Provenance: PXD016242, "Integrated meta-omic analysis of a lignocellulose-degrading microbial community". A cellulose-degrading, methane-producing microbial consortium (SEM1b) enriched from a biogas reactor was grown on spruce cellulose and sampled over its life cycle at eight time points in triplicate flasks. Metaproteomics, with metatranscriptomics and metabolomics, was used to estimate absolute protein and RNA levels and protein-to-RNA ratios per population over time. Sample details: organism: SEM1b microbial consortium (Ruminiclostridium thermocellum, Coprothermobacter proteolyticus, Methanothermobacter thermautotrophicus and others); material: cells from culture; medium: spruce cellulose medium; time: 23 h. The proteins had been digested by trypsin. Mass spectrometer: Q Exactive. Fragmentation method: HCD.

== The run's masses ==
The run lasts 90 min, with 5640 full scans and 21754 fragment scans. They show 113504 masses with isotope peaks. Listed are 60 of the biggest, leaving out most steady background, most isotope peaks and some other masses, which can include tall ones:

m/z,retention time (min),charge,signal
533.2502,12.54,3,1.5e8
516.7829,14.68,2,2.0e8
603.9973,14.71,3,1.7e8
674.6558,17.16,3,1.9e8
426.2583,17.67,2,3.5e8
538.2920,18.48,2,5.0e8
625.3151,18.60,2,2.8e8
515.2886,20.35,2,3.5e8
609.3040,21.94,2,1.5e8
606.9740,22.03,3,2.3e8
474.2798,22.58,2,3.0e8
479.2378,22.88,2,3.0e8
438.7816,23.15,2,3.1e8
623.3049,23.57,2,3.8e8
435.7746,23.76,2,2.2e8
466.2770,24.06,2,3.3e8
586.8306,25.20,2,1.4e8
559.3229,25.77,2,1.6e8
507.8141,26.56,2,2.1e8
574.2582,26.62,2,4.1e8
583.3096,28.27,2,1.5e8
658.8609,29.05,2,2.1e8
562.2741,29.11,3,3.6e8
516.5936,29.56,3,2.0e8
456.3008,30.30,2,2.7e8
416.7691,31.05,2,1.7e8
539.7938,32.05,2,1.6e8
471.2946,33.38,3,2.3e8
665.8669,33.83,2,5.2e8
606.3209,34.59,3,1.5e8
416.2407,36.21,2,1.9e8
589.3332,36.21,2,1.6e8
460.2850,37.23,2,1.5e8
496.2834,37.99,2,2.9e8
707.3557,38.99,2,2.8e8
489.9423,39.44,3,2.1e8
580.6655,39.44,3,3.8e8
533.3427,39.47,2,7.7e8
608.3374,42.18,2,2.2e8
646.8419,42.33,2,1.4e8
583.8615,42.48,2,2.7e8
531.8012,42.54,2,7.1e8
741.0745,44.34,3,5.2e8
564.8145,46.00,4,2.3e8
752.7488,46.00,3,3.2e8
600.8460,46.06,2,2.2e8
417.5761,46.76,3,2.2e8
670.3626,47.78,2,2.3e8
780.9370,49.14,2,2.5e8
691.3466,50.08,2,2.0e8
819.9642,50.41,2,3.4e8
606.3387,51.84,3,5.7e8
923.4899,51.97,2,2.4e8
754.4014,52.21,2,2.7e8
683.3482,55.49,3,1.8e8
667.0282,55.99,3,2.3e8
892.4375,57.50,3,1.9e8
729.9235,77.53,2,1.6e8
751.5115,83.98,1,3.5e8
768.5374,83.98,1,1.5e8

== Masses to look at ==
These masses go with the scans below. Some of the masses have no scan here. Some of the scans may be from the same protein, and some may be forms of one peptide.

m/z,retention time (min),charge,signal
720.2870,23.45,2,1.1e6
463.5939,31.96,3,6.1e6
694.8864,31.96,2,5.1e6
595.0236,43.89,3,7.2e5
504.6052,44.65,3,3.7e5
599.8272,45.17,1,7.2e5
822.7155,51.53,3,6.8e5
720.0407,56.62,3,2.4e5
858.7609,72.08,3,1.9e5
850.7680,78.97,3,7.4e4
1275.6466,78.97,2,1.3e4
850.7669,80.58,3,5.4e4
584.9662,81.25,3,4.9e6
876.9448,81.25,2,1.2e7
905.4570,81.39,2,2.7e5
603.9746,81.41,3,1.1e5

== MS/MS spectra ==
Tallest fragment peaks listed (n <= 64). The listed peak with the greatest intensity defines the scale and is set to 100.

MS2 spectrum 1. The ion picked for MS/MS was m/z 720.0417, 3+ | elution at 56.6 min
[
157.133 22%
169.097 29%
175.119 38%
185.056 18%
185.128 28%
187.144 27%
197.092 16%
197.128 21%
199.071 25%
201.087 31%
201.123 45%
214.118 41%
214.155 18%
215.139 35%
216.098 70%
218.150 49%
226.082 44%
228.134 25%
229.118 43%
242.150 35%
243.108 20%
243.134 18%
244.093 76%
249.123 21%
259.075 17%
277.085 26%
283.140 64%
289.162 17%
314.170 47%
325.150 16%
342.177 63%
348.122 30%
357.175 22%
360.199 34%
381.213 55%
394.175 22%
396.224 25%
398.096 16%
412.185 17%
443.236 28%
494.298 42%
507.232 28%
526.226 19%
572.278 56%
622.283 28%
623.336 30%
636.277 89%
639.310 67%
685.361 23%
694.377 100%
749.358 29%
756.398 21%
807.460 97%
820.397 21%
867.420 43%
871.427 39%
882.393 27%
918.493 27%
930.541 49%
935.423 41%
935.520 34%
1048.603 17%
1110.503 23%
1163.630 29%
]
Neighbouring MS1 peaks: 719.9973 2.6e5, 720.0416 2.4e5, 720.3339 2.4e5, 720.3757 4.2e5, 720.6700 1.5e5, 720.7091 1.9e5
Peptide call: NEPANLNELDLQLAELYAK
Reliability: secure
Fragment assignments:
694.38	y6
807.46	y7
244.09	b2
216.10	a2
639.31	b6
283.14	internal-PAN
342.18	internal-NLN
381.21	y3
218.15	y2
314.17	internal-LAE
201.12	y2-NH3
226.08	b2-H2O
229.12	internal-LD
494.30	y4
215.14	internal-EL-CO
242.15	internal-LQ
935.52	y8
201.09	internal-AE
623.34	y5
169.10	internal-PA
1163.63	y10
185.13	internal-LA
622.28	b6-NH3
918.49	y8-NH3
882.39	b8
396.22	internal-PANL
228.13	internal-NL
1110.50	b10
394.18	b4-H2O
157.13	internal-LA-CO
357.18	internal-LNE
526.23	b5
243.13	internal-EL
214.16	internal-LQ-CO
1048.60	y9
412.19	b4

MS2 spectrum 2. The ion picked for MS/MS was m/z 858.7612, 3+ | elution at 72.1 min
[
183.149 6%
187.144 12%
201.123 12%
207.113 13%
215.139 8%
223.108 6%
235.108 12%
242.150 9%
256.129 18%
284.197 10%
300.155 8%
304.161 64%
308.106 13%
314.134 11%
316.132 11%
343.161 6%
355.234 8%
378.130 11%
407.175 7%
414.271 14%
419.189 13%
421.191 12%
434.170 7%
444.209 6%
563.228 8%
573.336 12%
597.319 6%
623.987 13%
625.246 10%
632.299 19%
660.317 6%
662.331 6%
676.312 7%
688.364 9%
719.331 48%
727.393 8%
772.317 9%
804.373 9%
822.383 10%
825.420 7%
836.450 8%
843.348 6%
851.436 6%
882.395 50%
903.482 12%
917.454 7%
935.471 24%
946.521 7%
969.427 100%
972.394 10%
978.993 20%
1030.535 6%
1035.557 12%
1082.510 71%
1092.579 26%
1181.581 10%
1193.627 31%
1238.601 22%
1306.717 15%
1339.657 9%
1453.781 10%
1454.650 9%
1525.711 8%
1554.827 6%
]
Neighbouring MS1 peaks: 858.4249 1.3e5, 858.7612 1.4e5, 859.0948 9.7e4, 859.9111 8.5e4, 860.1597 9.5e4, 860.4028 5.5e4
Peptide call: SSVC(cam)FLAGLLADTGVLSYSNVDER isolated at M+1
Reliability: secure
Fragment assignments:
969.43	y8
1082.51	y9
304.16	y2
882.40	y7
719.33	y6
935.47	b9
1238.60	y11
632.30	y5
256.13	b3-H2O
308.11	internal-C(cam)F
419.19	y3
201.12	internal-LS
421.19	internal-C(cam)FL
1181.58	y10
822.38	b8
284.20	internal-GLL
242.15	internal-LAG
1339.66	y12
804.37	b8-H2O
1525.71	y14
300.16	internal-LAD
355.23	internal-LAGL
563.23	b5-H2O
676.31	b6-H2O
917.45	b9-H2O
407.18	internal-VC(cam)F
434.17	b4
1030.54	b10-H2O

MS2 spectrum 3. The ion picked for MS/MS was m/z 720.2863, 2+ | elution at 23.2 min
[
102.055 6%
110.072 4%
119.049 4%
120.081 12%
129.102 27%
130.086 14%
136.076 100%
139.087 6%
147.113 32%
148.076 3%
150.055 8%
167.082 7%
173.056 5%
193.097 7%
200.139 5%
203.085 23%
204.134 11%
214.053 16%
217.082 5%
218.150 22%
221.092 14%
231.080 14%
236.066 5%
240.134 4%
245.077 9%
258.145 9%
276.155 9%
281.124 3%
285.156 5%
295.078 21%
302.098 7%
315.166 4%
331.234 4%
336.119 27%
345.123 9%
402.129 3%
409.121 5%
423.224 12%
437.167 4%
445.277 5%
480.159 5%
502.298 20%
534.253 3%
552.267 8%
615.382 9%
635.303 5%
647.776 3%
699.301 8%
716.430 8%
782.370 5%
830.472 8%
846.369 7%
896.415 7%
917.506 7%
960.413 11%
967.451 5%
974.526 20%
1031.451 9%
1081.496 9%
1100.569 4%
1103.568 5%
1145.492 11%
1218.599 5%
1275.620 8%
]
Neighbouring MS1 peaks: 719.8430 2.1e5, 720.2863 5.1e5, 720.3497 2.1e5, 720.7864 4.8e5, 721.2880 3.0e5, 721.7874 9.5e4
Peptide call: MM(diox)NANFM(ox)EFEK
Reliability: uncertain
Alternative assignments: M(diox)MNANFM(ox)EFEK, outside chance
The site of the modification is ambiguous.
Fragment assignments (first sequence):
147.11	y1
129.10	y1-H2O
295.08	b2
130.09	y1-NH3
120.08	F immonium
423.22	y3
1145.49	y9
960.41	y7
1081.50	y9-CH4SO
276.16	y2
1031.45	y8
258.15	y2-H2O
552.27	y4
699.30	y5
846.37	y6
896.42	y7-CH4SO
102.06	E immonium
480.16	b4
409.12	b3
635.30	y5-CH4SO
967.45	y8-CH4SO
782.37	y6-CH4SO
534.25	y4-H2O

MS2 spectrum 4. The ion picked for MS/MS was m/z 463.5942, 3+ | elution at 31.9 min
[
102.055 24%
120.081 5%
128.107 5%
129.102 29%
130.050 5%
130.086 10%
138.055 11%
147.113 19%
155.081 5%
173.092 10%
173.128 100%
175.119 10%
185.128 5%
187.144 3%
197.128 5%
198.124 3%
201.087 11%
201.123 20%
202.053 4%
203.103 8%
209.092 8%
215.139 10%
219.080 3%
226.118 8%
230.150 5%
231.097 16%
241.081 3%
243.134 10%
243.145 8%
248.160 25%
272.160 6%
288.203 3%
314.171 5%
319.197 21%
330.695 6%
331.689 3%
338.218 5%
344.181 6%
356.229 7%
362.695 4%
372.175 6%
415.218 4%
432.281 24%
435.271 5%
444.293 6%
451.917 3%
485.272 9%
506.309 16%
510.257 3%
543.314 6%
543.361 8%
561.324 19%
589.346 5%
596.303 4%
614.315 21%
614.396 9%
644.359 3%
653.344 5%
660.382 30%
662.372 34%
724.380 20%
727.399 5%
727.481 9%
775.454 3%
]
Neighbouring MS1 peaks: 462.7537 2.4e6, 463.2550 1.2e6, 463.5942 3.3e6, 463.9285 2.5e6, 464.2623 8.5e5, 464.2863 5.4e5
Peptide call: NKLEELTELATK
Reliability: secure
Fragment assignments:
662.37	y6
129.10	y1-H2O
248.16	y2
432.28	y4
102.06	E immonium
319.20	y3
614.32	b5
561.32	y5
147.11	y1
130.09	y1-NH3
485.27	b4
226.12	b2-NH3
243.15	b2
356.23	b3
272.16	y5-H2O²⁺
372.18	internal-LEE
344.18	internal-ELT
543.31	y5-H2O
727.40	b6
230.15	y2-H2O
314.17	internal-ELA
338.22	b3-H2O
596.30	b5-H2O
415.22	internal-TELA
644.36	y6-H2O
775.45	y7
331.69	y6²⁺
Likely co-fragmented peptide: SIAM(ox)AFLR (2+), giving y1 175.12, b2 201.12, y2 288.20, y3 435.27, y4 506.31, y5 653.34, y6 724.38

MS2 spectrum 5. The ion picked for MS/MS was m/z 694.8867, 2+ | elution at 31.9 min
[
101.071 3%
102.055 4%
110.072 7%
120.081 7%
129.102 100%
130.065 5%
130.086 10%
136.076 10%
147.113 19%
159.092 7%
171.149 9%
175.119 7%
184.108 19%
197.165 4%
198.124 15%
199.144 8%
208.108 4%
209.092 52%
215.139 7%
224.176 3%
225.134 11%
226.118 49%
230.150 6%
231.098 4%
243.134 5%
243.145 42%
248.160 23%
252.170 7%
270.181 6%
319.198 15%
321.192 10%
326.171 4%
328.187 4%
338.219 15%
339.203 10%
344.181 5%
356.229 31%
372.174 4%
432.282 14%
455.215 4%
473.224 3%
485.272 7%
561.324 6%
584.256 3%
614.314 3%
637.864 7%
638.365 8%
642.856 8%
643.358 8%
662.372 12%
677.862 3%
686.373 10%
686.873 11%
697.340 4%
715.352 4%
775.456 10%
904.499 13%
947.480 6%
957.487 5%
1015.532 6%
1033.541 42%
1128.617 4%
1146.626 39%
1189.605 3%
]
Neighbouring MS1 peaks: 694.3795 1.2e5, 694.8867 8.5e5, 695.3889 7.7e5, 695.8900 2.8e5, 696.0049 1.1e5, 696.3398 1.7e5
Same neutral mass as scan 4, at another charge and at about the same time. The peaks in common include that scan's b5, y1, y2, y3, y4, y5, y6 and y7.
Peptide call: NKLEELTELATK
Reliability: secure
Fragment assignments:
129.10	y1-H2O
226.12	b2-NH3
1033.54	y9
243.15	b2
1146.63	y10
356.23	b3
248.16	y2
147.11	y1
338.22	b3-H2O
319.20	y3
432.28	y4
904.50	y8
662.37	y6
225.13	b2-H2O
686.87	precursor-NH3²⁺ M+1
775.46	y7
339.20	b3-NH3
130.09	y1-NH3
686.37	precursor-NH3²⁺
638.37	y11²⁺ M+1
485.27	b4
637.86	y11²⁺
215.14	internal-LT
230.15	y2-H2O
1015.53	y9-H2O
561.32	y5
243.13	internal-LE
344.18	internal-ELT
957.49	b8
102.06	E immonium
372.17	internal-LEE
326.17	internal-ELT-H2O
1128.62	y10-H2O
231.10	internal-TE
473.22	internal-EELT
614.31	b5

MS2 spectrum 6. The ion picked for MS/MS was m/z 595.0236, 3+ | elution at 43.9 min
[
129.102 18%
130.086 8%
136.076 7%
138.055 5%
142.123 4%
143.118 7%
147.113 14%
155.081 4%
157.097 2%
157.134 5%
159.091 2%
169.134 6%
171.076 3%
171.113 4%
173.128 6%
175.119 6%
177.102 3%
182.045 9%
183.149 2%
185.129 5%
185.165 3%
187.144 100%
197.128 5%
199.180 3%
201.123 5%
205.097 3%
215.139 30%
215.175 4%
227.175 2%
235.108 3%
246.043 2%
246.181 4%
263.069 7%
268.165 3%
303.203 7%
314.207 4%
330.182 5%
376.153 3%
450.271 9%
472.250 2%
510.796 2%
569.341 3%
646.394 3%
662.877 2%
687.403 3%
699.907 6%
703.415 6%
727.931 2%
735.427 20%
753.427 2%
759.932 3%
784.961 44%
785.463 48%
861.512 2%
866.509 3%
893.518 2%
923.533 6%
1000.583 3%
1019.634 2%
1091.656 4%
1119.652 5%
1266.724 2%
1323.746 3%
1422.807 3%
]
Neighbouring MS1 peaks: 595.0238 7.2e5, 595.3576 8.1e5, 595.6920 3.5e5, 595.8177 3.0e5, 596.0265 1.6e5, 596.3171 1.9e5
Peptide call: AIVTLREPSLGPVFGVK
Reliability: secure
Fragment assignments:
129.10	y1-H2O
147.11	y1
450.27	y4
130.09	y1-NH3
303.20	y3
703.42	y7
699.91	y13²⁺
157.13	a2
1119.65	b11-H2O
185.13	b2
246.18	y2
1000.58	y10
569.34	b11²⁺
646.39	y6

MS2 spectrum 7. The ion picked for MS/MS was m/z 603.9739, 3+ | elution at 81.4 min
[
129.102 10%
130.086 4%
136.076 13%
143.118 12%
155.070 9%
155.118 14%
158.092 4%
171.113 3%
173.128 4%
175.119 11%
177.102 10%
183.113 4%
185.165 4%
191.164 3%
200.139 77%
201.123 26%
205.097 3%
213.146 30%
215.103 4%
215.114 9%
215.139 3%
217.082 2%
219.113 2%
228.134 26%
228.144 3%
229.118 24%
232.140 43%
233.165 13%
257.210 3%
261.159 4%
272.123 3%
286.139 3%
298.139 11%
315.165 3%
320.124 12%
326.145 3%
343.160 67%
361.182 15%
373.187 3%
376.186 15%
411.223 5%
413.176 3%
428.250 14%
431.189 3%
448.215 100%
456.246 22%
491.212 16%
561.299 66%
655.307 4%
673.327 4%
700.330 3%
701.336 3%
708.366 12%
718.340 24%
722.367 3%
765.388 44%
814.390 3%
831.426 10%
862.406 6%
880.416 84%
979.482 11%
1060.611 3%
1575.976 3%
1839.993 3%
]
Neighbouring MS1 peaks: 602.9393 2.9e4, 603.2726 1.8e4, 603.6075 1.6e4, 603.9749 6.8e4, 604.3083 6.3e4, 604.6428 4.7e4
Peptide call: (cam)-GIDIFDLVDGFISEGR
Reliability: favoured
Fragment assignments:
448.22	y4
880.42	y8
200.14	a2
343.16	b3
561.30	y5
765.39	y7
232.14	y2
201.12	internal-IS
228.13	b2
718.34	b6
229.12	internal-ID
456.25	b4
491.21	internal-DIFD
361.18	y3
376.19	internal-DIF
428.25	a4
233.17	internal-IF-CO
708.37	y6
320.12	internal-DGF
979.48	y9
175.12	y1
177.10	internal-GF-CO
831.43	b7
215.11	y2-NH3
862.41	y8-H2O
158.09	y1-NH3
215.10	internal-VD
173.13	internal-IS-CO
261.16	internal-IF
183.11	internal-IS-H2O
431.19	y4-NH3
205.10	internal-GF
700.33	b6-H2O
315.17	a3
272.12	internal-VDG
217.08	internal-SE

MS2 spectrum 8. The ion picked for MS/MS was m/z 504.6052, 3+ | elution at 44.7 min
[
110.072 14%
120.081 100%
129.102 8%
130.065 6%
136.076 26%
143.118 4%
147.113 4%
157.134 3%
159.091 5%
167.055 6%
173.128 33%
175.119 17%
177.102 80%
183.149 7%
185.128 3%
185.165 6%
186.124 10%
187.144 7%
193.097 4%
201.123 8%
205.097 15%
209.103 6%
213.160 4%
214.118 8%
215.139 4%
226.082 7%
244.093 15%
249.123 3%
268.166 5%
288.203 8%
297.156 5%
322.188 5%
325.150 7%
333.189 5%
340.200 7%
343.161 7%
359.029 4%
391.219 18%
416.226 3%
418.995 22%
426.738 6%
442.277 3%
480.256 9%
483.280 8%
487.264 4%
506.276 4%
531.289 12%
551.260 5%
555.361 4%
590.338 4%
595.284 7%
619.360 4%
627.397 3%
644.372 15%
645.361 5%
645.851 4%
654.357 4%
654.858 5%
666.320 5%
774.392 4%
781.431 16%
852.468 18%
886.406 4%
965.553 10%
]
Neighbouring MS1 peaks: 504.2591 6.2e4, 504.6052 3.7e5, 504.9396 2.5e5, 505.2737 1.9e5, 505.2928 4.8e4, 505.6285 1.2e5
Peptide call: GFENVLAHIENIR
Reliability: secure
Fragment assignments:
120.08	F immonium
177.10	a2
852.47	y7
391.22	y6²⁺
175.12	y1
781.43	y6
205.10	b2
244.09	internal-EN
644.37	y5
110.07	H immonium
531.29	y4
186.12	internal-NV-CO
965.55	y8
288.20	y2
483.28	y8²⁺
214.12	internal-NV
325.15	internal-ENV-H2O
343.16	internal-ENV
226.08	internal-EN-H2O
426.74	y7²⁺
209.10	internal-AH
185.17	internal-VL-CO
654.86	y11²⁺ M+1
322.19	internal-LAH
654.36	y11²⁺
213.16	internal-VL
185.13	internal-LA
157.13	internal-LA-CO

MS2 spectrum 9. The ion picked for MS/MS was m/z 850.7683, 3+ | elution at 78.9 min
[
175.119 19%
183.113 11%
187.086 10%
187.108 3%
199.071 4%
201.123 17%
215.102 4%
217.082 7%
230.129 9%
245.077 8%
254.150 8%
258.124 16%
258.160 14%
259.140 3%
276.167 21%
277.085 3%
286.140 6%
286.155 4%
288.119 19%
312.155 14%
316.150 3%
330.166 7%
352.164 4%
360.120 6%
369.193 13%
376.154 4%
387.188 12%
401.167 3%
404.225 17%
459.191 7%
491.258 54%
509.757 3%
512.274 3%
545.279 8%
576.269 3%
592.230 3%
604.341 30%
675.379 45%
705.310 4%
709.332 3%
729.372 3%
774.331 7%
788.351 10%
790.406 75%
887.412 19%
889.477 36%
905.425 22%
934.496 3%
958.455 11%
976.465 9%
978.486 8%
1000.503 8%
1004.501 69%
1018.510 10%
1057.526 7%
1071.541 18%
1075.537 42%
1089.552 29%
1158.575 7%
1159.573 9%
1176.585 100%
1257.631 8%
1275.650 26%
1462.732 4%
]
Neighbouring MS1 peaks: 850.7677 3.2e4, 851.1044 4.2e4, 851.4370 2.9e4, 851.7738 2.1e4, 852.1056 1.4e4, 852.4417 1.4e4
Peptide call: LSEVM(ox)ETVLAWVTADVDALSQTR
Reliability: secure
Fragment assignments:
1176.59	y11
790.41	y7
1004.50	y9
491.26	y4
675.38	y6
1075.54	y10
889.48	y8
604.34	y5
1089.55	b10
1275.65	precursor²⁺
905.43	b8
276.17	y2
288.12	internal-TAD
887.41	b8-H2O
175.12	y1
1071.54	b10-H2O
201.12	b2
404.23	y3
258.12	internal-AW
312.16	b3-H2O
258.16	internal-WV-CO
387.19	internal-VTAD
183.11	b2-H2O
1018.51	b9
788.35	b7-H2O
230.13	internal-AW-CO
1159.57	y11-H2O M+1
1000.50	b9-H2O
1057.53	y10-H2O
330.17	b3
1158.58	y11-H2O
217.08	internal-SE
286.14	internal-ADV
376.15	internal-EVM(ox)
199.07	internal-SE-H2O
286.16	internal-WV
705.31	b6
215.10	internal-DV
187.11	internal-DV-CO
401.17	internal-ADVD
316.15	internal-SEV
259.14	y2-NH3
277.09	internal-M(ox)E
576.27	b5
512.27	b5-CH4SO

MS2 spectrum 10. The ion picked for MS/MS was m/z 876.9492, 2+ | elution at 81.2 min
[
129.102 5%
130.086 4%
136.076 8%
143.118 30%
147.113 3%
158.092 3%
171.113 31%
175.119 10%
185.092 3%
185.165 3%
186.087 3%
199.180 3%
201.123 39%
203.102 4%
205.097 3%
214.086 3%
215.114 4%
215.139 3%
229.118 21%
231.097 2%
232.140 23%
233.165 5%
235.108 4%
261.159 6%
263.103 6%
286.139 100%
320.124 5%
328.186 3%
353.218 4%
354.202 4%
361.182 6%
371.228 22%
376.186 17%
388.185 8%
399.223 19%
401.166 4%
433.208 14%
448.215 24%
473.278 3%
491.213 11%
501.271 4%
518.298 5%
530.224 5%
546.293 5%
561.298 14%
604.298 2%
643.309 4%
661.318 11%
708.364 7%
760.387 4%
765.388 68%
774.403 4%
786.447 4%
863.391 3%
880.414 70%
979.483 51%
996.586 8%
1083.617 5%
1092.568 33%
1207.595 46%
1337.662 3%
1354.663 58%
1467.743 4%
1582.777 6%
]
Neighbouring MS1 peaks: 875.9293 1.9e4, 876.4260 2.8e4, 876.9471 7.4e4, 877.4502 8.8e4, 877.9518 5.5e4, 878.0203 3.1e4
Peptide call: GIDIFDLVDGFISEGR
Reliability: secure
Fragment assignments:
286.14	b3
880.41	y8
765.39	y7
1354.66	y12
979.48	y9
1207.60	y11
201.12	internal-IS
1092.57	y10
171.11	b2
143.12	a2
448.22	y4
232.14	y2
371.23	a4
229.12	internal-ID
399.22	b4
376.19	internal-DIF
433.21	internal-DGFI
561.30	y5
661.32	b6
491.21	internal-DIFD
175.12	y1
708.36	y6
261.16	internal-IF
361.18	y3
263.10	internal-FD
1582.78	y14
518.30	a5
546.29	b5
233.17	internal-IF-CO
320.12	internal-DGF
643.31	b6-H2O
1467.74	y13
235.11	internal-FD-CO
215.11	y2-NH3
774.40	b7
863.39	y8-NH3
328.19	internal-DLV
158.09	y1-NH3
205.10	internal-GF
604.30	y11²⁺

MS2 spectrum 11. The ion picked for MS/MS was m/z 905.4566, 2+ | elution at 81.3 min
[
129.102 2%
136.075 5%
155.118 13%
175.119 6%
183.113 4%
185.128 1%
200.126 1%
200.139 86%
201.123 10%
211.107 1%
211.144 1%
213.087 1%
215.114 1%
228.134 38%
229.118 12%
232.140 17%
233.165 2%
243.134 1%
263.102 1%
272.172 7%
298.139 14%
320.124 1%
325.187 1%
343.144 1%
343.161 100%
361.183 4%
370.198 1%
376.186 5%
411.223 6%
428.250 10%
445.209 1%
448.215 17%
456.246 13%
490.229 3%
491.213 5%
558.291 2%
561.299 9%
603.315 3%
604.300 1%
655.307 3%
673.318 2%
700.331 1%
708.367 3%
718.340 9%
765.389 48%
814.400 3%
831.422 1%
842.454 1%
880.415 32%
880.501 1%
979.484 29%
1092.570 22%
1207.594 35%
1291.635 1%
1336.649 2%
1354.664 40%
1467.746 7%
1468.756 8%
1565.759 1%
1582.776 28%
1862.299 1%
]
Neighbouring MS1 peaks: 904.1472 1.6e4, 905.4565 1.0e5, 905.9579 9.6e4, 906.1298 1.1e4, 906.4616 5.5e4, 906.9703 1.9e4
Compared with scan 10, the neutral mass is about 57.01 Da heavier. The peaks in common include scan 10's y8, y9, y10, y11, y11²⁺, y12, y13 and y14. Shifted by that mass: that scan's b2 to 228.13, b3 to 343.16, b4 to 456.25, b5 to 603.32, b6 to 718.34.
Peptide call: (cam)-GIDIFDLVDGFISEGR
Reliability: favoured
Fragment assignments:
343.16	b3
200.14	a2
765.39	y7
1354.66	y12
228.13	b2
1207.59	y11
880.42	y8
979.48	y9
1582.78	y14
1092.57	y10
448.22	y4
232.14	y2
456.25	b4
229.12	internal-ID
201.12	internal-IS
428.25	a4
718.34	b6
561.30	y5
1468.76	y13 M+1
1467.75	y13
175.12	y1
376.19	internal-DIF
491.21	internal-DIFD
183.11	internal-IS-H2O
361.18	y3
708.37	y6
603.32	b5
1336.65	y12-H2O
700.33	b6-H2O
831.42	b7
320.12	internal-DGF
215.11	y2-NH3
1565.76	y14-NH3
604.30	y11²⁺
263.10	internal-FD

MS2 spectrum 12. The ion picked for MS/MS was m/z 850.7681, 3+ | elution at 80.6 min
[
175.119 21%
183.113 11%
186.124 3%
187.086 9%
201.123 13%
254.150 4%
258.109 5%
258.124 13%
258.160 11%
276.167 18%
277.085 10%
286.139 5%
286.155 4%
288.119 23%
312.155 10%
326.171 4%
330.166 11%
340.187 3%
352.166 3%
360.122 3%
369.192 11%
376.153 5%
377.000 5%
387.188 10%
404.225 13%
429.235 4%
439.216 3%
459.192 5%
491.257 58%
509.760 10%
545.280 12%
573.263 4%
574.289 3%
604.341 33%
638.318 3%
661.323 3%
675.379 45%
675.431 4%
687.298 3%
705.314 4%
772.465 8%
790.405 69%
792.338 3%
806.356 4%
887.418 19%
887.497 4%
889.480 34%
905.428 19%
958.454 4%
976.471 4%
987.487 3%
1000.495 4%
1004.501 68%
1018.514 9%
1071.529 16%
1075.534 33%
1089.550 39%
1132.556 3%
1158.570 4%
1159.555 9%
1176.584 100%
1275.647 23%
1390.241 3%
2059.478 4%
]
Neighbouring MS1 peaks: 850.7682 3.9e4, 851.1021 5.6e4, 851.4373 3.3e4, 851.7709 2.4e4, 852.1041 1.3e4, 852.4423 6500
Same precursor as scan 9, but 2 min later. The peaks in common include that scan's y4, y5, y6, y7, y8, y9, y10 and y11.
Peptide call: LSEVM(ox)ETVLAWVTADVDALSQTR
Reliability: secure
Fragment assignments:
1176.58	y11
790.41	y7
1004.50	y9
491.26	y4
675.38	y6
1089.55	b10
889.48	y8
604.34	y5
1075.53	y10
288.12	internal-TAD
1275.65	precursor²⁺
175.12	y1
887.42	b8-H2O
905.43	b8
276.17	y2
258.12	internal-AW
404.23	y3
201.12	b2
258.16	internal-WV-CO
330.17	b3
183.11	b2-H2O
312.16	b3-H2O
387.19	internal-VTAD
277.09	internal-M(ox)E
1018.51	b9
1159.56	y11-NH3
286.14	internal-ADV
376.15	internal-EVM(ox)
1000.50	b9-H2O
429.24	b4
705.31	b6
286.16	internal-WV
1158.57	y11-H2O
806.36	b7
687.30	b6-H2O

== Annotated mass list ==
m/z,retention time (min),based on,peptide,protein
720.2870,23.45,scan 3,MM(diox)NANFM(ox)EFEK (site uncertain),Citrate synthase (A3DJU4)
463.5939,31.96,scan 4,NKLEELTELATK,Citrate synthase (A3DJU4)
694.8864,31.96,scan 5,NKLEELTELATK,Citrate synthase (A3DJU4)
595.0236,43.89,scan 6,AIVTLREPSLGPVFGVK,fhs
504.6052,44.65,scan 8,GFENVLAHIENIR,fhs
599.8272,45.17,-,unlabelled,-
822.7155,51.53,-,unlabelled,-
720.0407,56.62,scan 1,NEPANLNELDLQLAELYAK,DHH family (B5Y925)
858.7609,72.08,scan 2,SSVC(cam)FLAGLLADTGVLSYSNVDER isolated at M+1,DHH family (B5Y925)
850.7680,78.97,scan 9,LSEVM(ox)ETVLAWVTADVDALSQTR,DHH family (B5Y925)
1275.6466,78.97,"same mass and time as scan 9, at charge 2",LSEVM(ox)ETVLAWVTADVDALSQTR,DHH family (B5Y925)
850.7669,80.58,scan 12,LSEVM(ox)ETVLAWVTADVDALSQTR,DHH family (B5Y925)
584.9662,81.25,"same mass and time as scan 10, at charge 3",GIDIFDLVDGFISEGR,Citrate synthase (A3DJU4)
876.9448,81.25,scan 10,GIDIFDLVDGFISEGR,Citrate synthase (A3DJU4)
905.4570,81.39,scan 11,(cam)-GIDIFDLVDGFISEGR (uncertain),"Citrate synthase (A3DJU4), if the peptide is right"
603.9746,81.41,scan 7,(cam)-GIDIFDLVDGFISEGR (uncertain),"Citrate synthase (A3DJU4), if the peptide is right"

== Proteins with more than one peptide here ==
- Scans 1, 2, 9 and 12: 3 peptides of DHH family (COPRO5265_0943, B5Y925, Coprothermobacter proteolyticus). These scans cover residues 138-161 and 294-335 of its 411 residues.
- Scans 3, 4, 5 and 10: 3 peptides of Citrate synthase (Cthe_3027, A3DJU4, Acetivibrio thermocellus). These scans cover residues 1-23 and 80-95 of its 456 residues. Scans 7 and 11 may belong here too.
- Scans 6 and 8: 2 peptides of Formate--tetrahydrofolate ligase (fhs, B5Y9A5, Coprothermobacter proteolyticus). These scans cover residues 72-88 and 330-342 of its 531 residues.